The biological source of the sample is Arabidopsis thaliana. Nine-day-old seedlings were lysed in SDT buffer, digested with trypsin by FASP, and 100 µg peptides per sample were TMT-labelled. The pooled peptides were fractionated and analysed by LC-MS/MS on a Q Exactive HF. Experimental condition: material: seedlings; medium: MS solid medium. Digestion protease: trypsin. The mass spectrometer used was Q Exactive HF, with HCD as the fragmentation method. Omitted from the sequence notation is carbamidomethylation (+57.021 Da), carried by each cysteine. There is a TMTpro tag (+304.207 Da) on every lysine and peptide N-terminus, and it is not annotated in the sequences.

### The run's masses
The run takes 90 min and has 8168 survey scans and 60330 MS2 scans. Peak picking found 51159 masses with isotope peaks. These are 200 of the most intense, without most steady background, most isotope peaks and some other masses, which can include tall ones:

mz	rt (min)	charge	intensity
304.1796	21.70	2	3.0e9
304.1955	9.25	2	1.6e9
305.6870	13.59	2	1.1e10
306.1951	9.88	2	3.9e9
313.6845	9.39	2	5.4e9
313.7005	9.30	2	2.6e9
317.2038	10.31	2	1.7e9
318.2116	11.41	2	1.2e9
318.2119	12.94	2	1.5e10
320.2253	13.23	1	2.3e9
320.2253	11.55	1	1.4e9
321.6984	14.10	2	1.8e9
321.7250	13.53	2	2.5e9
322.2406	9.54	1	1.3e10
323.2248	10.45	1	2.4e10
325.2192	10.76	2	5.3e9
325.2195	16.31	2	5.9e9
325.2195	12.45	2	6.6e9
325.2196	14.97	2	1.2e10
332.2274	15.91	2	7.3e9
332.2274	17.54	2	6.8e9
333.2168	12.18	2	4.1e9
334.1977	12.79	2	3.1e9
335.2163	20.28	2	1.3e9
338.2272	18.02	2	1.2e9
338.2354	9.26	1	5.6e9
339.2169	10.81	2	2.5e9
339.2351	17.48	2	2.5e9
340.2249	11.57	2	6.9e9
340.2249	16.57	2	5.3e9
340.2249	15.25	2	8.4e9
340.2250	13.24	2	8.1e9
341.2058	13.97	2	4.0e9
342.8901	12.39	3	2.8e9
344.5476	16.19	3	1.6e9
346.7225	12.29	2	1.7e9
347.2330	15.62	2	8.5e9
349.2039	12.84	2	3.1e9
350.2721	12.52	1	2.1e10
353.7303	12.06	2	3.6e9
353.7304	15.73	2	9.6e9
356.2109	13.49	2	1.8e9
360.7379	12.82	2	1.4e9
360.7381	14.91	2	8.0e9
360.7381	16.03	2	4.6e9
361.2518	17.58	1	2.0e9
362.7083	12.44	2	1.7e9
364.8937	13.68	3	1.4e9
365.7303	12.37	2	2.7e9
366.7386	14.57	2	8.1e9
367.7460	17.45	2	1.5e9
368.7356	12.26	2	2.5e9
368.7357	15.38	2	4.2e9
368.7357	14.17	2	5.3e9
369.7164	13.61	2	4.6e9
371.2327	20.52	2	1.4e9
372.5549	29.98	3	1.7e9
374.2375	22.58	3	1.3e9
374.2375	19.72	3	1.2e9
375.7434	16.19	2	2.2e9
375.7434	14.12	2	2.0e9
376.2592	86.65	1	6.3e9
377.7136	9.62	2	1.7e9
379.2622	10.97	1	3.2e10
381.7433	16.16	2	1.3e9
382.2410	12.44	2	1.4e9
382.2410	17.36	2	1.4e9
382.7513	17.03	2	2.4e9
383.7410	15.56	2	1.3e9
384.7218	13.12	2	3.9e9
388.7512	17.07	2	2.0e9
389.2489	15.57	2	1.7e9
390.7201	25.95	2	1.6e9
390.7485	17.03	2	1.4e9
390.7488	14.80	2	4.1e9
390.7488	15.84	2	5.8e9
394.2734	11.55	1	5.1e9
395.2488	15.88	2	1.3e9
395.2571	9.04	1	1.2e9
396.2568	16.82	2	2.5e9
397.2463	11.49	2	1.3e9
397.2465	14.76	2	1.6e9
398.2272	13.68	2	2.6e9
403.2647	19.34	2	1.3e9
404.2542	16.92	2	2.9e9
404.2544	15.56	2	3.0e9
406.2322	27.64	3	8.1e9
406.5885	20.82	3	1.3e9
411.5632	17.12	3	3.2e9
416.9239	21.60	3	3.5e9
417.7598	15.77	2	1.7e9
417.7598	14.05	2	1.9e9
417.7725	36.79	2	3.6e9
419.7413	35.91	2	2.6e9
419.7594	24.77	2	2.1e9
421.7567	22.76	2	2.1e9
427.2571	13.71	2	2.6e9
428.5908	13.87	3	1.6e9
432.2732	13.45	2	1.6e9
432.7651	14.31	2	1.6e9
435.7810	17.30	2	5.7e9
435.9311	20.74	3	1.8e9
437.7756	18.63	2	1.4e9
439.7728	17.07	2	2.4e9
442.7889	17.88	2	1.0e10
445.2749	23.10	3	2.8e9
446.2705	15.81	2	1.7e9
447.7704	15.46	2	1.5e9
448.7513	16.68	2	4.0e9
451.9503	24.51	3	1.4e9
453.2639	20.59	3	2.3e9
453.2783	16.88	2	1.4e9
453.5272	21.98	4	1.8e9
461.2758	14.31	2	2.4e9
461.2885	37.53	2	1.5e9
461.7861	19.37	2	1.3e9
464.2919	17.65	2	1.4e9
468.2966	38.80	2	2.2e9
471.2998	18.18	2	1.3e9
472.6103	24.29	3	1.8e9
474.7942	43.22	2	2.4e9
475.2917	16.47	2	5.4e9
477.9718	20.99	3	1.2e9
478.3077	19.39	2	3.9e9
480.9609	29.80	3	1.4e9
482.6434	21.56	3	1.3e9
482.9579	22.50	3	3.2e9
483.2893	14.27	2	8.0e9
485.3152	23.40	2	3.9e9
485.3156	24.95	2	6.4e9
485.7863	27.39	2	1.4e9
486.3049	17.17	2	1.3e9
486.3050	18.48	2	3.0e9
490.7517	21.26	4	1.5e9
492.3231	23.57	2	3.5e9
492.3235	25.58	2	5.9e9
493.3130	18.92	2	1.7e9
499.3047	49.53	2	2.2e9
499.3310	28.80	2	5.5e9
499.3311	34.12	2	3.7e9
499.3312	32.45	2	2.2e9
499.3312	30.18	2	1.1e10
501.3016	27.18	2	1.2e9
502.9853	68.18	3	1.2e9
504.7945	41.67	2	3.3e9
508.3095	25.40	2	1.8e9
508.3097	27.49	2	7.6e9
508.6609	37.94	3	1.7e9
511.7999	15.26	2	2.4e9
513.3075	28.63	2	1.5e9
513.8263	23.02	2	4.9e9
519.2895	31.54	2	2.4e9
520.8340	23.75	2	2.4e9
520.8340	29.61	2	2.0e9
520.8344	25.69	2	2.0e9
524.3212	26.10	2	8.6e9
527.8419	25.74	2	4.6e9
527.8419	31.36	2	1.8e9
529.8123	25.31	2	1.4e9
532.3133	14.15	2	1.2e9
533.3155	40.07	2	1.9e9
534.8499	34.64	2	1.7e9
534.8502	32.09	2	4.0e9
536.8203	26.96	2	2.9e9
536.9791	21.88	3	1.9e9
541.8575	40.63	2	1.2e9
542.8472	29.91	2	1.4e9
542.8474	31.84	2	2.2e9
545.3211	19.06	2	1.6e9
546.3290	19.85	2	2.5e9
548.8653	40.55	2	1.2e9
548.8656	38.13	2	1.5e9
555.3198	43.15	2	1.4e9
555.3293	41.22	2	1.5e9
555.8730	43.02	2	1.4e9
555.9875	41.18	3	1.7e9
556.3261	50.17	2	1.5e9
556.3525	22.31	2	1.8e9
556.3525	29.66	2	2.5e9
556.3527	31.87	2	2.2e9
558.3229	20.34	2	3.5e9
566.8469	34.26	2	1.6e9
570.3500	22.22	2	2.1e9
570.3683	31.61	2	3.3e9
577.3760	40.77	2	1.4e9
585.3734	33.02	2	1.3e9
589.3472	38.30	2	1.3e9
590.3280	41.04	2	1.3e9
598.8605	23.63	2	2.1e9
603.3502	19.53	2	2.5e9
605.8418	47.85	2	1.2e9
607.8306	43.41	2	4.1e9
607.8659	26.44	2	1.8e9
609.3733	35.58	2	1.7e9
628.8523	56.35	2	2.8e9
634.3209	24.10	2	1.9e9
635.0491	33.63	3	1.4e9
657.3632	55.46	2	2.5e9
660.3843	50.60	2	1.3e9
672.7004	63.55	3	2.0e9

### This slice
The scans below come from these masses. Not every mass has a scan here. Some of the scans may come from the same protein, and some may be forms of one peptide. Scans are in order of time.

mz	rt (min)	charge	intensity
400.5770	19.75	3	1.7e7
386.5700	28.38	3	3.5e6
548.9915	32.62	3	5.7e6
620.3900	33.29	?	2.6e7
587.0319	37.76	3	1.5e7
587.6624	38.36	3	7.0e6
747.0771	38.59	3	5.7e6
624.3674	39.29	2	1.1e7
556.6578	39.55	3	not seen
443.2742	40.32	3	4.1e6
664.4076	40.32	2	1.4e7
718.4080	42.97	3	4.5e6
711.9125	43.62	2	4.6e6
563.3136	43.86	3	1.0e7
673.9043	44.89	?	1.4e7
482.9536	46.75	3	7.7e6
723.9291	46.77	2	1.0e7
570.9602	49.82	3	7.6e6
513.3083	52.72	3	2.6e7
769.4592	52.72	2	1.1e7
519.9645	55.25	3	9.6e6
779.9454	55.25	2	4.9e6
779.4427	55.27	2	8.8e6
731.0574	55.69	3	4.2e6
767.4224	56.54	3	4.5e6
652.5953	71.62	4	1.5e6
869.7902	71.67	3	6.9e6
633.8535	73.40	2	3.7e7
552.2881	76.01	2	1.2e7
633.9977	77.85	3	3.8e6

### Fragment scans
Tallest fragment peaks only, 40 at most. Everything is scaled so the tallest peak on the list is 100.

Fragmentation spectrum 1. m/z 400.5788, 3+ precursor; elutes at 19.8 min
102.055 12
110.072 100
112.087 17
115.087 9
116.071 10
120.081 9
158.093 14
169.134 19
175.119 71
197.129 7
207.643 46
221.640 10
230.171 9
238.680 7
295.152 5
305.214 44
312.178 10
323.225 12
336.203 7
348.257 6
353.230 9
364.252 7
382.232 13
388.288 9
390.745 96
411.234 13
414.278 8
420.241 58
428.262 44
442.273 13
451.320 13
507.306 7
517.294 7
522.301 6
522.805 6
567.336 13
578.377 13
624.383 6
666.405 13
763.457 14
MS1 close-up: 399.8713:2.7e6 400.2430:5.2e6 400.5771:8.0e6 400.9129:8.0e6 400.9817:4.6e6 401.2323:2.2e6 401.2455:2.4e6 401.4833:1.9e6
Assigned peaks:
y_1: 175.119
y_4: 428.262
y_7(2+): 390.745
b_1: 420.241
b_2: 517.294
y_1-17: 158.093
y_4-17: 411.234
y_5-17: 567.336
y_6-17: 666.405
y_7-17: 763.457
y_7-17(2+): 382.232
internal PV-28: 169.134
internal PV: 197.129
internal PVR: 353.230
internal PVRPG: 507.306
imm(R-17): 112.087
tag ion: 305.214
Likeliest peptide: DPVRPGVR (prob. 99%)

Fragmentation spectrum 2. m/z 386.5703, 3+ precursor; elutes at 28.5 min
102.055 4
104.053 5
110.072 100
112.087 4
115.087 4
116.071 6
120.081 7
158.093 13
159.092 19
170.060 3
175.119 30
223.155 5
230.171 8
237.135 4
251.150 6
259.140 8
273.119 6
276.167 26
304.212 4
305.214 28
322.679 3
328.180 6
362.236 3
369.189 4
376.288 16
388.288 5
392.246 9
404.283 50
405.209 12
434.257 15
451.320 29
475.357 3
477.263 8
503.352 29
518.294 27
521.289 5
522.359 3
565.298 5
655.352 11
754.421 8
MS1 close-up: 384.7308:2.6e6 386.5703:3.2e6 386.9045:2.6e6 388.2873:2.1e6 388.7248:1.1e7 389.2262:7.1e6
Assigned peaks:
y_1: 175.119
y_2: 276.167
y_3: 405.209
y_4: 518.294
y_5: 655.352
y_5(2+): 328.180
y_6: 754.421
b_1: 404.283
b_2: 503.352
y_1-17: 158.093
y_2-17: 259.140
a_1: 376.288
a_2: 475.357
internal HL-28: 223.155
internal VH: 237.135
internal HL: 251.150
imm(E): 102.055
imm(H): 110.072
imm(R-17): 112.087
tag ion: 305.214
Likeliest peptide: VVHLETR (prob. 99%)

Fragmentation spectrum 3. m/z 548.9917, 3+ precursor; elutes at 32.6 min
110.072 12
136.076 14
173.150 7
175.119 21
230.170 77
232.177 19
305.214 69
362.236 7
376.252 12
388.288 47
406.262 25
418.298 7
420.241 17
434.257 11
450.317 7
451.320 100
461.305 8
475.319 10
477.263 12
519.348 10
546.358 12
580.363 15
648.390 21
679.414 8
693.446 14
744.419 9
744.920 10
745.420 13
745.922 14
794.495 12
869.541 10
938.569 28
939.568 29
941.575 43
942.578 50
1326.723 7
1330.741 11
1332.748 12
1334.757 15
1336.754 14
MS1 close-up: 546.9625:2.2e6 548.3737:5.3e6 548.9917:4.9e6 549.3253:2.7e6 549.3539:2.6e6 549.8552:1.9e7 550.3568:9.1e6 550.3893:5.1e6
Assigned peaks:
y_1: 175.119
b_1: 376.252
b_2: 475.319
b_3: 546.358
imm(Y): 136.076
tag ion: 305.214
Likeliest peptide: AVAYEEAKR (prob. 50%) / IGAFEEELK picked at isotope +1 (prob. 15%)

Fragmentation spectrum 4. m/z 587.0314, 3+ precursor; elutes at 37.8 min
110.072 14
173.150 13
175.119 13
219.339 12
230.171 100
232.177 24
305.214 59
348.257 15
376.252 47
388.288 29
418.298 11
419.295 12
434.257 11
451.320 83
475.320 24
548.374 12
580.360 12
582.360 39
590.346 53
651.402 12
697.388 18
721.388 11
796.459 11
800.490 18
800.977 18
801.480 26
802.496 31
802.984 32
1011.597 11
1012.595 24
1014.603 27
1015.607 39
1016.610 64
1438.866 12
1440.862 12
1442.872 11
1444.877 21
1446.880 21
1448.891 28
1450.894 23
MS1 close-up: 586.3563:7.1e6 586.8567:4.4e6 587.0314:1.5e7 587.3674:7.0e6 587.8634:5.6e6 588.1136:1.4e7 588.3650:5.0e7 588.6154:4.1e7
Assigned peaks: none
Likeliest peptide: not identified

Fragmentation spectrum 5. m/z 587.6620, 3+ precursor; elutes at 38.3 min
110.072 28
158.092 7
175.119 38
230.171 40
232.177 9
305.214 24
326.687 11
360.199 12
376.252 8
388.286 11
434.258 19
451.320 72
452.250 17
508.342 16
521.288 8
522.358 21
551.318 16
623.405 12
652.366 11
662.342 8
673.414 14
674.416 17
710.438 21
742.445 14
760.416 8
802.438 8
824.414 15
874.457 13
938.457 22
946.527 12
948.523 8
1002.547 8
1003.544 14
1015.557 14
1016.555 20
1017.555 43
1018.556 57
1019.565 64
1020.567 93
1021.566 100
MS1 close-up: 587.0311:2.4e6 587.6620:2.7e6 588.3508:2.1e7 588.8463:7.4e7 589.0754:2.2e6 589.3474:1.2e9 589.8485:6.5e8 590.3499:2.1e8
Assigned peaks:
y_1: 451.320
y_2: 522.358
y_3: 623.405
y_4: 710.438
b_1: 452.250
b_2: 551.318
b_3: 652.366
b_5: 824.414
b_6: 938.457
b_5-64: 760.416
b_6-64: 874.457
tag ion: 305.214
Likeliest peptide: M(+15.99)VTGDNISTAK (prob. 99%)

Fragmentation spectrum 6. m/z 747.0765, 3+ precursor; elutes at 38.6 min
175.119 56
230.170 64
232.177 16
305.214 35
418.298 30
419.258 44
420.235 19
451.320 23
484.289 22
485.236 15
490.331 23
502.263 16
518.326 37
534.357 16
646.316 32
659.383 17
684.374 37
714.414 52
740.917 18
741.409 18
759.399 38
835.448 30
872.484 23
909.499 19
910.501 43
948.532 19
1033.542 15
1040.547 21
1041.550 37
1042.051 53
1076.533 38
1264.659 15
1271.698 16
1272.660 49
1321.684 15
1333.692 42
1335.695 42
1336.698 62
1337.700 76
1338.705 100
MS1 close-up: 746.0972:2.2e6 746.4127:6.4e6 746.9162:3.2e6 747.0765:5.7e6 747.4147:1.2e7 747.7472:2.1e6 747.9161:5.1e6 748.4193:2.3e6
Assigned peaks:
y_1: 175.119
y_4: 502.263
y_6: 646.316
y_7: 759.399
y_8: 872.484
y_12: 1272.660
y_14(2+): 910.501
b_3(2+): 484.289
b_7(2+): 684.374
b_8(2+): 740.917
y_4-17: 485.236
b_12-17(2+): 909.499
precursor-17(3+): 741.409
tag ion: 305.214
Likeliest peptide: DKDGNTQILGSPTER (prob. 99%)

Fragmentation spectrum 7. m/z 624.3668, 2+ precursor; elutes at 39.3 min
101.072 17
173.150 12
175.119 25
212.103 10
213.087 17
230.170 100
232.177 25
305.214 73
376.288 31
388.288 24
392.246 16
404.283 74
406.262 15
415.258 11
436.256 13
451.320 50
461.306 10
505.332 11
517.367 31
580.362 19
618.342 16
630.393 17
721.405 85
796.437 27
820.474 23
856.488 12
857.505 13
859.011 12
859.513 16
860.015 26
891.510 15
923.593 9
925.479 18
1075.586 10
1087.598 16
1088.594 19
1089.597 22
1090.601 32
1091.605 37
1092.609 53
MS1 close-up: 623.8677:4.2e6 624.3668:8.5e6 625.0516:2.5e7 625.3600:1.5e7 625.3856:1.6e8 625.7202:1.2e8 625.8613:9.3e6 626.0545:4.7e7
Assigned peaks:
y_1: 175.119
y_5: 630.393
y_7: 856.488
b_1: 392.246
b_3: 618.342
a_2: 461.306
imm(Q): 101.072
tag ion: 305.214
Likeliest peptide: SPELQTIR (prob. 35%)

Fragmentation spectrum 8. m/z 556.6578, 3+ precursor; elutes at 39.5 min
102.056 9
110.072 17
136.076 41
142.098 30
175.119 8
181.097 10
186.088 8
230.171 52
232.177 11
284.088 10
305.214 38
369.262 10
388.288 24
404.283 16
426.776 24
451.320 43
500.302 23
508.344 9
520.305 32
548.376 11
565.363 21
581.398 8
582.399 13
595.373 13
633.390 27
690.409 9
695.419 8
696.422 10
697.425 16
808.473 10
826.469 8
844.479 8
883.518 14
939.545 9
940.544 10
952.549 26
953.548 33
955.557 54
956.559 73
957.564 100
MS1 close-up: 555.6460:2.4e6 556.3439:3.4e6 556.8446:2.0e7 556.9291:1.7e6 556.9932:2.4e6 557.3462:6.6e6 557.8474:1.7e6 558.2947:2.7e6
Assigned peaks:
y_1: 451.320
y_2: 565.363
b_3: 520.305
b_4: 633.390
b_5: 690.409
tag ion: 305.214
Likeliest peptide: GSALGQDAVNK (prob. 85%)

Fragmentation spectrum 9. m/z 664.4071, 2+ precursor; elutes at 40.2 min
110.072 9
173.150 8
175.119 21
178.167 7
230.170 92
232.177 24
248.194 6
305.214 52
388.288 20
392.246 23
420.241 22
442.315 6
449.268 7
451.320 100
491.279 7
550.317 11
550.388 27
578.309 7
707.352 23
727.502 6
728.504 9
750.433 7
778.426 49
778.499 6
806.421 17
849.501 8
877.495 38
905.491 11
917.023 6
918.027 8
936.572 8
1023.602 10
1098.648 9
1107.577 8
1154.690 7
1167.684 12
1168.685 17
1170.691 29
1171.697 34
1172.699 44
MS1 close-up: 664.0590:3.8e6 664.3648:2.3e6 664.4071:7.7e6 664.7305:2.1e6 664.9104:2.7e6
Assigned peaks:
y_1: 451.320
y_2: 550.388
y_4: 778.499
y_6: 936.572
b_1: 392.246
b_2: 449.268
b_3: 550.317
b_5: 778.426
b_6: 877.495
a_5: 750.433
a_6: 849.501
tag ion: 305.214
Likeliest peptide: SGTDLVK (prob. 60%)

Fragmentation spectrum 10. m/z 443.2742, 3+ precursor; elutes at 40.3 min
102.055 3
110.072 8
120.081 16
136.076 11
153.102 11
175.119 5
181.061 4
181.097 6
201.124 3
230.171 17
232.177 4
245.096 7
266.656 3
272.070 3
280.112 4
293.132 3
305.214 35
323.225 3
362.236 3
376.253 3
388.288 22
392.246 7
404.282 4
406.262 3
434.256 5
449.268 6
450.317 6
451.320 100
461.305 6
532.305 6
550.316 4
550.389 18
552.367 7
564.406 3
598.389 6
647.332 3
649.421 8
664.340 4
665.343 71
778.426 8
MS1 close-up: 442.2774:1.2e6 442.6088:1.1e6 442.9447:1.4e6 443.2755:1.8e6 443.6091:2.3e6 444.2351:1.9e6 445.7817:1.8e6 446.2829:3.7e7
Assigned peaks:
y_1: 451.320
y_2: 550.389
b_1: 392.246
b_2: 449.268
b_3: 550.316
b_4: 665.343
b_5: 778.426
b_3-18: 532.305
b_4-18: 647.332
tag ion: 305.214
Likeliest peptide: SGTDLVK (prob. 95%)

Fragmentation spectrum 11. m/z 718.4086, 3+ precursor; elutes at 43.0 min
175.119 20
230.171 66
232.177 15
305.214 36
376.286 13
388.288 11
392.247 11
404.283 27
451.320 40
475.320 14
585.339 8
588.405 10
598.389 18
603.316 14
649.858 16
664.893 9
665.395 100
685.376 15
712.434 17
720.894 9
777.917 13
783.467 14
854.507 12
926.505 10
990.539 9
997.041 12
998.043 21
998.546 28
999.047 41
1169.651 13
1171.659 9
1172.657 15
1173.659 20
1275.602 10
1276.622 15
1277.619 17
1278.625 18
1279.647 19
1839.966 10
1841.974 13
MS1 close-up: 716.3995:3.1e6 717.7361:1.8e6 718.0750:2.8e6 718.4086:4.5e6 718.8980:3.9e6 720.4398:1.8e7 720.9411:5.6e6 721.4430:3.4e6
Assigned peaks:
y_1: 451.320
y_2: 598.389
y_3: 712.434
y_4: 783.467
y_5: 854.507
b_1: 392.247
b_5(2+): 585.339
b_6(2+): 649.858
b_7(2+): 685.376
b_8(2+): 720.894
b_9(2+): 777.917
tag ion: 305.214
Likeliest peptide: SSKEEEAANFK picked at isotope +1 (prob. 99%)

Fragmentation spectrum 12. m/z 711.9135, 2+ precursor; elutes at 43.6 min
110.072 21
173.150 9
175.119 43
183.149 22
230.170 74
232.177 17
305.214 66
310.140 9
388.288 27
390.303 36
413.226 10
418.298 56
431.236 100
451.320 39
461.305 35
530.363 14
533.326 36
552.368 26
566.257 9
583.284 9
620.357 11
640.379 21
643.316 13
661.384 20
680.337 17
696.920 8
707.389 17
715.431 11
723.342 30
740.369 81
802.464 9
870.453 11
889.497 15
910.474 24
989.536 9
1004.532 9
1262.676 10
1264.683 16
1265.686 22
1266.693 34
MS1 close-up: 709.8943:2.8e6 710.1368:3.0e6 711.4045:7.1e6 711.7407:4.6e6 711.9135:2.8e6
Assigned peaks:
y_1: 451.320
y_2: 552.368
y_3: 715.431
y_4: 802.464
y_5: 889.497
y_6: 1004.532
b_1: 418.298
b_2: 533.326
b_3: 620.357
b_4: 707.389
b_5: 870.453
a_1: 390.303
tag ion: 305.214
Likeliest peptide: LDSSYTK picked at isotope +1 (prob. 99%)

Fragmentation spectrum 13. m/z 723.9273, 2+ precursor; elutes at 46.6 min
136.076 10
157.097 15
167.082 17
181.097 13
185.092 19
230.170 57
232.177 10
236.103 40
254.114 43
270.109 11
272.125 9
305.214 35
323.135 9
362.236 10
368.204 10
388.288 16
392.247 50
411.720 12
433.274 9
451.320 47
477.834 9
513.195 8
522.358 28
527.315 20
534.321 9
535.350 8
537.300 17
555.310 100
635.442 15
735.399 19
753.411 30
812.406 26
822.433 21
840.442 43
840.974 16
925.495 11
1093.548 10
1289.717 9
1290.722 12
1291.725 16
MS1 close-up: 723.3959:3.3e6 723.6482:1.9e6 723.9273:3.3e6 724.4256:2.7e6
Assigned peaks:
y_1: 451.320
y_2: 522.358
y_3: 635.442
b_1: 362.236
b_2: 433.274
b_3: 534.321
b_5: 812.406
b_6: 925.495
imm(Y): 136.076
tag ion: 305.214
Likeliest peptide: GATYDLAK (prob. 99%)

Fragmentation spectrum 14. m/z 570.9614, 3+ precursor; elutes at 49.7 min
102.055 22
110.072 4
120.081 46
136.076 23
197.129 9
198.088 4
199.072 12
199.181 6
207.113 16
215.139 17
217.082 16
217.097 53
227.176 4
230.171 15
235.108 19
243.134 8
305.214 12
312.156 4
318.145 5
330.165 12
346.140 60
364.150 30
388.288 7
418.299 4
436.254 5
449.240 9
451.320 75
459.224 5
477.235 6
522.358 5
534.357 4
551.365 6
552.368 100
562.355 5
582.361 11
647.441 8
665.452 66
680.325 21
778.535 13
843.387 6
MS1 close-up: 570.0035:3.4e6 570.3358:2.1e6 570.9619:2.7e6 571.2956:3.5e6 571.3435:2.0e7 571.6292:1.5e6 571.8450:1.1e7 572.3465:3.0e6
Assigned peaks:
y_1: 451.320
y_2: 582.361
b_1: 436.254
b_3: 680.325
b_4: 843.387
imm(E): 102.055
imm(Y): 136.076
tag ion: 305.214
Likeliest peptide: MEDYNTAMK (prob. 99%)

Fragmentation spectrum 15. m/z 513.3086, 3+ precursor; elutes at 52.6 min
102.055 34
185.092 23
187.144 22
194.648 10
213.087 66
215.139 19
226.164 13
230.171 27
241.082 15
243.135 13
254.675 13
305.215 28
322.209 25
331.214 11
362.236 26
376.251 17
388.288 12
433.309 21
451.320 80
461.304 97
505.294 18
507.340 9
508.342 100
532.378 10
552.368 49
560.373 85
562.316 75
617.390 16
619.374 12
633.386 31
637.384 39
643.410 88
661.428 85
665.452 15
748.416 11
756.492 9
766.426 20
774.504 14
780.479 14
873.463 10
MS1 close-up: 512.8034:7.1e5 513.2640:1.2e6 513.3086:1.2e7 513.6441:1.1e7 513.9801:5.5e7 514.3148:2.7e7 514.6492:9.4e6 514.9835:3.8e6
Assigned peaks:
y_1: 451.320
y_1(2+): 226.164
y_2: 552.368
y_3: 665.452
y_4: 780.479
b_1: 376.251
b_2: 505.294
b_3: 562.316
b_6: 873.463
y_1-18: 433.309
imm(E): 102.055
tag ion: 305.215
Likeliest peptide: AEGVPDLTK (prob. 99%)
Probable second peptide in the scan: GVVTLEEGK, 3+, precursor 513.98. Ions: b_2 461.304, y_2 508.342, b_3 560.373, y_3 637.384, y_4 766.426, b_5 774.504

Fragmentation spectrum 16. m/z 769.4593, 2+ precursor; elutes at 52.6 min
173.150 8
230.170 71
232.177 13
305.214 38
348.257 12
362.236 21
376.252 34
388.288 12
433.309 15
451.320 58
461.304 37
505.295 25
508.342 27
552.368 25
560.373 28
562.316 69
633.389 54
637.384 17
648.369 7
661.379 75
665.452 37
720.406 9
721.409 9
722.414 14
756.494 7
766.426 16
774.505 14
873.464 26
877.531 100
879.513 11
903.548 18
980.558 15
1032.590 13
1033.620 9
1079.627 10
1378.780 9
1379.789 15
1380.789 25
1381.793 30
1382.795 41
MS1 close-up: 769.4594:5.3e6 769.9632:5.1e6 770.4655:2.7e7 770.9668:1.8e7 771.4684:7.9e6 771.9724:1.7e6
The same neutral mass as scan 15, at another charge and at about the same time. Shared peaks include that scan's b_1, b_2, b_3, b_6, y_1, y_2 and y_3.
Assigned peaks:
y_1: 451.320
y_2: 552.368
y_3: 665.452
y_5: 877.531
y_7: 1033.620
b_1: 376.252
b_2: 505.295
b_3: 562.316
b_4: 661.379
b_6: 873.464
y_1-18: 433.309
a_1: 348.257
a_4: 633.389
tag ion: 305.214
Likeliest peptide: AEGVPDLTK (prob. 99%)

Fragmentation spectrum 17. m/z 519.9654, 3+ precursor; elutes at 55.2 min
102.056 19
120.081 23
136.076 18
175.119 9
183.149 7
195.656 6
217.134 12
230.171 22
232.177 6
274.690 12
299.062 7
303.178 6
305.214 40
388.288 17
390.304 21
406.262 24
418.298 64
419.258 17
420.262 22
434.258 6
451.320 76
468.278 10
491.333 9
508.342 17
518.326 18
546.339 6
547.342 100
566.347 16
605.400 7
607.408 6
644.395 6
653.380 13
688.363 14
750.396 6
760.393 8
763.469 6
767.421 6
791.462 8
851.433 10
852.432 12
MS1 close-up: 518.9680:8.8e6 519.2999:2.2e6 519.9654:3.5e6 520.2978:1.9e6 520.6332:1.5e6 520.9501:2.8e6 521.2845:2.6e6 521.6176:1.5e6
Assigned peaks:
y_1: 451.320
y_2: 566.347
y_3: 653.380
y_4: 767.421
b_1: 418.298
b_2: 547.342
b_3: 644.395
b_4: 791.462
y_4-17: 750.396
a_1: 390.304
a_4: 763.469
imm(E): 102.056
imm(F): 120.081
tag ion: 305.214
Likeliest peptide: IEPFNSDK (prob. 98%)

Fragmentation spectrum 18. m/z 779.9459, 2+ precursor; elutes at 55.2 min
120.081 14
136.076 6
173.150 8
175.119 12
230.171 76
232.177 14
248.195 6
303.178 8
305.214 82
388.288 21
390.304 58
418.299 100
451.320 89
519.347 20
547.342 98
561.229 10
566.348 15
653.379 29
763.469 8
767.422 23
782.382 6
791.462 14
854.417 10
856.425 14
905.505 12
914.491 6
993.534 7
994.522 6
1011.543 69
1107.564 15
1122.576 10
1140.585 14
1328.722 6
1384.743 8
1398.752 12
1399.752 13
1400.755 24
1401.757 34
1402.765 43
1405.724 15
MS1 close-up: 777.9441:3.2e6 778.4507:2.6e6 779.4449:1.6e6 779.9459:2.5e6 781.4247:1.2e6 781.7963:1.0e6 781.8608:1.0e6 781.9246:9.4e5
Assigned peaks:
y_1: 451.320
y_2: 566.348
y_3: 653.379
y_4: 767.422
y_5: 914.491
y_6: 1011.543
y_7: 1140.585
b_1: 418.299
b_2: 547.342
b_4: 791.462
b_5: 905.505
b_7: 1107.564
y_6-18: 993.534
y_6-17: 994.522
y_7-18: 1122.576
a_1: 390.304
a_2: 519.347
a_4: 763.469
internal PFNSD: 561.229
imm(F): 120.081
tag ion: 305.214
Likeliest peptide: IEPFNSDK picked at isotope +1 (prob. 99%)

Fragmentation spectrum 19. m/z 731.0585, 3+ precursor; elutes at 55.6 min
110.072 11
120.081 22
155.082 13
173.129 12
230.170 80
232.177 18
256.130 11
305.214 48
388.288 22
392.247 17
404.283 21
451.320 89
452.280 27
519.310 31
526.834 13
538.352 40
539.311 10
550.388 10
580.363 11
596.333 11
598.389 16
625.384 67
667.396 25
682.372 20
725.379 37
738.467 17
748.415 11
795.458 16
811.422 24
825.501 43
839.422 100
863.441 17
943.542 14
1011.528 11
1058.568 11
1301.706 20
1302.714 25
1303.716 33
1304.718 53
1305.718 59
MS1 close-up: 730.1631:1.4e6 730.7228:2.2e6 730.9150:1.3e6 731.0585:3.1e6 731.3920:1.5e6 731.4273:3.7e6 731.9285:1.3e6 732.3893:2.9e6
Assigned peaks:
y_1: 451.320
y_2: 538.352
y_3: 625.384
y_4: 738.467
y_5: 825.501
b_1: 452.280
b_2: 539.311
b_3: 596.333
b_4: 725.379
b_5: 839.422
a_5: 811.422
internal PG: 155.082
internal PGT: 256.130
imm(F): 120.081
tag ion: 305.214
Likeliest peptide: FSGENPGTN(+0.98)GVSLSSK picked at isotope +1 (prob. 85%)

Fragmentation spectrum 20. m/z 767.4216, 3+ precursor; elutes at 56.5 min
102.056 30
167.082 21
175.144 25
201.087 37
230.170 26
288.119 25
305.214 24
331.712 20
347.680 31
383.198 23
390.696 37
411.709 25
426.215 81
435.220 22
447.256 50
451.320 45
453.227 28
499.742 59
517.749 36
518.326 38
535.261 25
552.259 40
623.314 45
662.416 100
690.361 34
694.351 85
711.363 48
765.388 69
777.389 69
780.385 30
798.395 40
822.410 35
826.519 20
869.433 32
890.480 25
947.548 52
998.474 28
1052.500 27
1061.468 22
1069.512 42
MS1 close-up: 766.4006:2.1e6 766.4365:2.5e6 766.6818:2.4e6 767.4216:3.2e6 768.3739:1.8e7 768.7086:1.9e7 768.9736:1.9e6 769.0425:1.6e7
Assigned peaks:
y_1: 451.320
y_3: 662.416
y_3(2+): 331.712
y_6: 947.548
b_4: 711.363
b_5: 798.395
b_6: 869.433
b_7: 998.474
b_8: 1069.512
b_5-18: 780.385
internal SAE: 288.119
imm(E): 102.056
tag ion: 305.214
Likeliest peptide: GEGYSAEAVALPSTPNK picked at isotope +1 (prob. 99%)

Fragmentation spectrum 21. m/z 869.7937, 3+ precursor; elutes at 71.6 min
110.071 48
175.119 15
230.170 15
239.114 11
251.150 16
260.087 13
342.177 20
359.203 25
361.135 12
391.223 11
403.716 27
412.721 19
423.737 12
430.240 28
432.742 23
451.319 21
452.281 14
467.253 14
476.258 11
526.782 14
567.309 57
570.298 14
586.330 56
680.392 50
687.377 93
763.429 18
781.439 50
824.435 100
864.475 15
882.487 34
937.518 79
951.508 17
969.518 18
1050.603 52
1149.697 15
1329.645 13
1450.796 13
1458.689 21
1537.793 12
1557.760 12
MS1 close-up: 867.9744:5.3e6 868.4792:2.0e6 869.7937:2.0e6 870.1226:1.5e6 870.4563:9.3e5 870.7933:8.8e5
Assigned peaks:
y_1: 175.119
y_3: 359.203
y_4: 430.240
y_6: 586.330
y_7: 687.377
y_8: 824.435
y_8(2+): 412.721
y_9: 937.518
y_10: 1050.603
y_15: 1537.793
b_1: 452.281
b_2: 567.309
b_3: 680.392
b_4: 781.439
b_5: 882.487
b_6: 969.518
b_10: 1329.645
b_11: 1458.689
b_12: 1557.760
y_3-17: 342.177
y_8-18(2+): 403.716
b_4-18: 763.429
b_5-18: 864.475
b_6-18: 951.508
internal HT: 239.114
internal LH: 251.150
internal SGD: 260.087
internal TSGD: 361.135
imm(H): 110.071
Likeliest peptide: FDLTTSTSGDEVILHTGVAPSR (prob. 99%)

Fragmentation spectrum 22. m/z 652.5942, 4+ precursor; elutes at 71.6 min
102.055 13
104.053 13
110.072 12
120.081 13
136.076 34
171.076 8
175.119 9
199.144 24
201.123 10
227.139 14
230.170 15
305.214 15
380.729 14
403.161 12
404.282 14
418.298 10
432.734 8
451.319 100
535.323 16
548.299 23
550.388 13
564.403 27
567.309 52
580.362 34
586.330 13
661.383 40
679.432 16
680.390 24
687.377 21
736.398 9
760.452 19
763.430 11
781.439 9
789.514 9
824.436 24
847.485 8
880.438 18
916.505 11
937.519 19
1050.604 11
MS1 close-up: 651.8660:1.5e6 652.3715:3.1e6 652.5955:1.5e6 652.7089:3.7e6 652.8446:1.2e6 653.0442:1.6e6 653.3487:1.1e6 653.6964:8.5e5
Same neutral mass as scan 21, in a different charge state and at about the same time. The peaks in common include scan 21's b_3, b_4, y_1, y_6, y_7, y_8, y_9 and y_10.
Assigned peaks:
y_1: 175.119
y_6: 586.330
y_7: 687.377
y_8: 824.436
y_9: 937.519
y_10: 1050.604
b_2: 567.309
b_3: 680.390
b_4: 781.439
b_4-18: 763.430
imm(E): 102.055
imm(H): 110.072
imm(F): 120.081
tag ion: 305.214
Likeliest peptide: FDLTTSTSGDEVILHTGVAPSR (prob. 90%)
Probable second peptide in the scan: DQIVSSLTEVEK, 3+, precursor 652.71. Ions: y_1 451.319, b_2 548.299, y_2 580.362, b_3 661.383, y_3 679.432, b_4 760.452, b_5 847.485

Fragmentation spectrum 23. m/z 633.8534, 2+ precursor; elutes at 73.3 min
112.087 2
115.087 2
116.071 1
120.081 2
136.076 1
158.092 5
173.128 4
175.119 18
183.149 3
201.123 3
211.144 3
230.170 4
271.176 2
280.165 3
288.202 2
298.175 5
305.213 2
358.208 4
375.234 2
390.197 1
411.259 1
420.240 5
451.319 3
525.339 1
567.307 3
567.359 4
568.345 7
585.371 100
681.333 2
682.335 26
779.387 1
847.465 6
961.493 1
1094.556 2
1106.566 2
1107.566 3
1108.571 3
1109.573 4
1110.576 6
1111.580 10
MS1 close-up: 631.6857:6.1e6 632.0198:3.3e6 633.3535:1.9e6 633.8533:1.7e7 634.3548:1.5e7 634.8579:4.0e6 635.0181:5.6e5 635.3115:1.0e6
Assigned peaks:
y_1: 175.119
y_2: 288.202
y_3: 375.234
y_5: 585.371
y_7: 847.465
b_1: 420.240
b_2: 567.307
b_3: 682.335
b_4: 779.387
y_1-17: 158.092
y_2-17: 271.176
y_3-17: 358.208
y_5-18: 567.359
y_5-17: 568.345
b_6-18: 961.493
internal LS-28: 173.128
internal PL-28: 183.149
internal LS: 201.123
internal PL: 211.144
internal PLS-18: 280.165
internal PLS: 298.175
internal PLSL: 411.259
imm(R-17): 112.087
imm(F): 120.081
tag ion: 305.213
Likeliest peptide: DFDPLSLR (prob. 99%)

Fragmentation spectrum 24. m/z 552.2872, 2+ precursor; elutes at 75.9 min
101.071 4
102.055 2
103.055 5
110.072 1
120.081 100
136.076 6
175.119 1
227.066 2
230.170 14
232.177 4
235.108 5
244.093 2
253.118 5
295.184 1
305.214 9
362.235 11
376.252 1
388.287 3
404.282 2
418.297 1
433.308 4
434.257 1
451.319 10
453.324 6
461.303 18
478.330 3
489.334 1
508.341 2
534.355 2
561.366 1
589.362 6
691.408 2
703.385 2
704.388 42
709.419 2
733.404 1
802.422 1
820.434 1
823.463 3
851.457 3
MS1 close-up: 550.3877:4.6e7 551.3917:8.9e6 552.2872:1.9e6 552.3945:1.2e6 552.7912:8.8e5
Assigned peaks:
y_2: 253.118
b_1: 362.235
b_2: 461.303
b_3: 589.362
b_4: 704.388
b_5: 851.457
y_2-18: 235.108
a_2: 433.308
a_3: 561.366
a_5: 823.463
internal QD: 244.093
imm(Q): 101.071
imm(F): 120.081
tag ion: 305.214
Likeliest peptide: GVQDFFS (prob. 65%)

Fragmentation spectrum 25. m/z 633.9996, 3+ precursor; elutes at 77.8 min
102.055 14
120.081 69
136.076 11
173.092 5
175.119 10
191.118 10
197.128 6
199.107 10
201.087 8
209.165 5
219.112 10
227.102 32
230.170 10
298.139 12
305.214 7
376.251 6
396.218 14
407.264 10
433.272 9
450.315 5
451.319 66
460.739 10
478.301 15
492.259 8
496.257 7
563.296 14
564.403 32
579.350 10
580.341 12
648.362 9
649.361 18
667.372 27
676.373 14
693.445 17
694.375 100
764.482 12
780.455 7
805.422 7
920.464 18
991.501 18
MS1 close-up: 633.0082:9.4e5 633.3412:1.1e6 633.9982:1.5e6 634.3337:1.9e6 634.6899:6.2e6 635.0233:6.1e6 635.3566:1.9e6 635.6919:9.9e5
Assigned peaks:
y_1: 175.119
y_4: 492.259
y_5: 563.296
y_6: 676.373
y_7: 805.422
b_1: 376.251
b_2: 433.272
b_3: 580.341
b_4: 667.372
b_5: 780.455
b_4-18: 649.361
imm(E): 102.055
imm(F): 120.081
tag ion: 305.214
Likeliest peptide: AGFSIEADELASMVR (prob. 99%)

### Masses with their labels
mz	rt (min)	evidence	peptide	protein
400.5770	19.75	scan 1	DPVRPGVR	ACA4 (or a close relative)
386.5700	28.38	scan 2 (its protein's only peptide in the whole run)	VVHLETR	4CL3 (rests on one peptide)
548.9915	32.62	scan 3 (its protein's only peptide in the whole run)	AVAYEEAKR (only a guess)	CG1, if the peptide is right (rests on one peptide)
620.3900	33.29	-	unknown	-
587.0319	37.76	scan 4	unknown	-
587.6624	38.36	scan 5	M(+15.99)VTGDNISTAK	ACA4 (or a close relative)
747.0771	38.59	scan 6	DKDGNTQILGSPTER	ACA4
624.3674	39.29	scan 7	SPELQTIR (only a guess)	KIN14A, if the peptide is right
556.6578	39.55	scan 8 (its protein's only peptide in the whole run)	GSALGQDAVNK	BPL4 (rests on one peptide)
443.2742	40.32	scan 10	SGTDLVK	KIN14A
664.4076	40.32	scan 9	SGTDLVK (uncertain)	KIN14A, if the peptide is right
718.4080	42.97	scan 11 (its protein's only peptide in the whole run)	SSKEEEAANFK picked at isotope +1	RRP45B (rests on one peptide)
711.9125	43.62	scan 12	LDSSYTK picked at isotope +1	FLA8 (or a close relative)
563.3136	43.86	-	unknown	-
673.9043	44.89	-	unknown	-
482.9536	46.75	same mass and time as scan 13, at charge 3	GATYDLAK	LSF2
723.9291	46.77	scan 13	GATYDLAK	LSF2
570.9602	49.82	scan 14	MEDYNTAMK	LSF2
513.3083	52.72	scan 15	AEGVPDLTK	FLA8
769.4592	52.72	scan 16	AEGVPDLTK	FLA8
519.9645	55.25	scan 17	IEPFNSDK	ACA4 (or a close relative)
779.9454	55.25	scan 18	IEPFNSDK picked at isotope +1	ACA4 (or a close relative)
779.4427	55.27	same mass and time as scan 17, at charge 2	IEPFNSDK	ACA4 (or a close relative)
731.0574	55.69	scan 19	FSGENPGTN(+0.98)GVSLSSK picked at isotope +1	LSF2
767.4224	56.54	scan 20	GEGYSAEAVALPSTPNK picked at isotope +1	KIN14A
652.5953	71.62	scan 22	FDLTTSTSGDEVILHTGVAPSR	FLA8
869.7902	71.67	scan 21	FDLTTSTSGDEVILHTGVAPSR	FLA8
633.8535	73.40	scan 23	DFDPLSLR	LSF2
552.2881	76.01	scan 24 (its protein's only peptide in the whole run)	GVQDFFS (uncertain)	SECE1, if the peptide is right (rests on one peptide)
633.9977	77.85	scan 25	AGFSIEADELASMVR	ACA4

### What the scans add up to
- Scans 1, 5, 6, 17, 18 and 25: 5 peptides of Calcium-transporting ATPase 4, plasma membrane-type (ACA4, O22218). These scans cover residues 91-105, 510-524, 549-556, 651-658 and 673-683 of its 1030 residues. 3 of the peptides could also come from a close relative.
- Scans 10 and 20: 2 peptides of Kinesin-like protein KIN-14A (KIN14A, Q9LX99). These scans cover residues 685-701 and 711-717 of its 1273 residues. Scans 7 and 9 may belong here too.
- Scans 12, 15, 16, 21 and 22: 3 peptides of Fasciclin-like arabinogalactan protein 8 (FLA8, O22126). These scans cover residues 148-154, 235-243 and 285-306 of its 420 residues. 1 of the peptides could also come from a close relative.
- Scans 13, 14, 19 and 23: 4 peptides of Phosphoglucan phosphatase LSF2, chloroplastic (LSF2, Q9SRK5). These scans cover residues 50-65, 68-76, 161-168 and 238-245 of its 282 residues.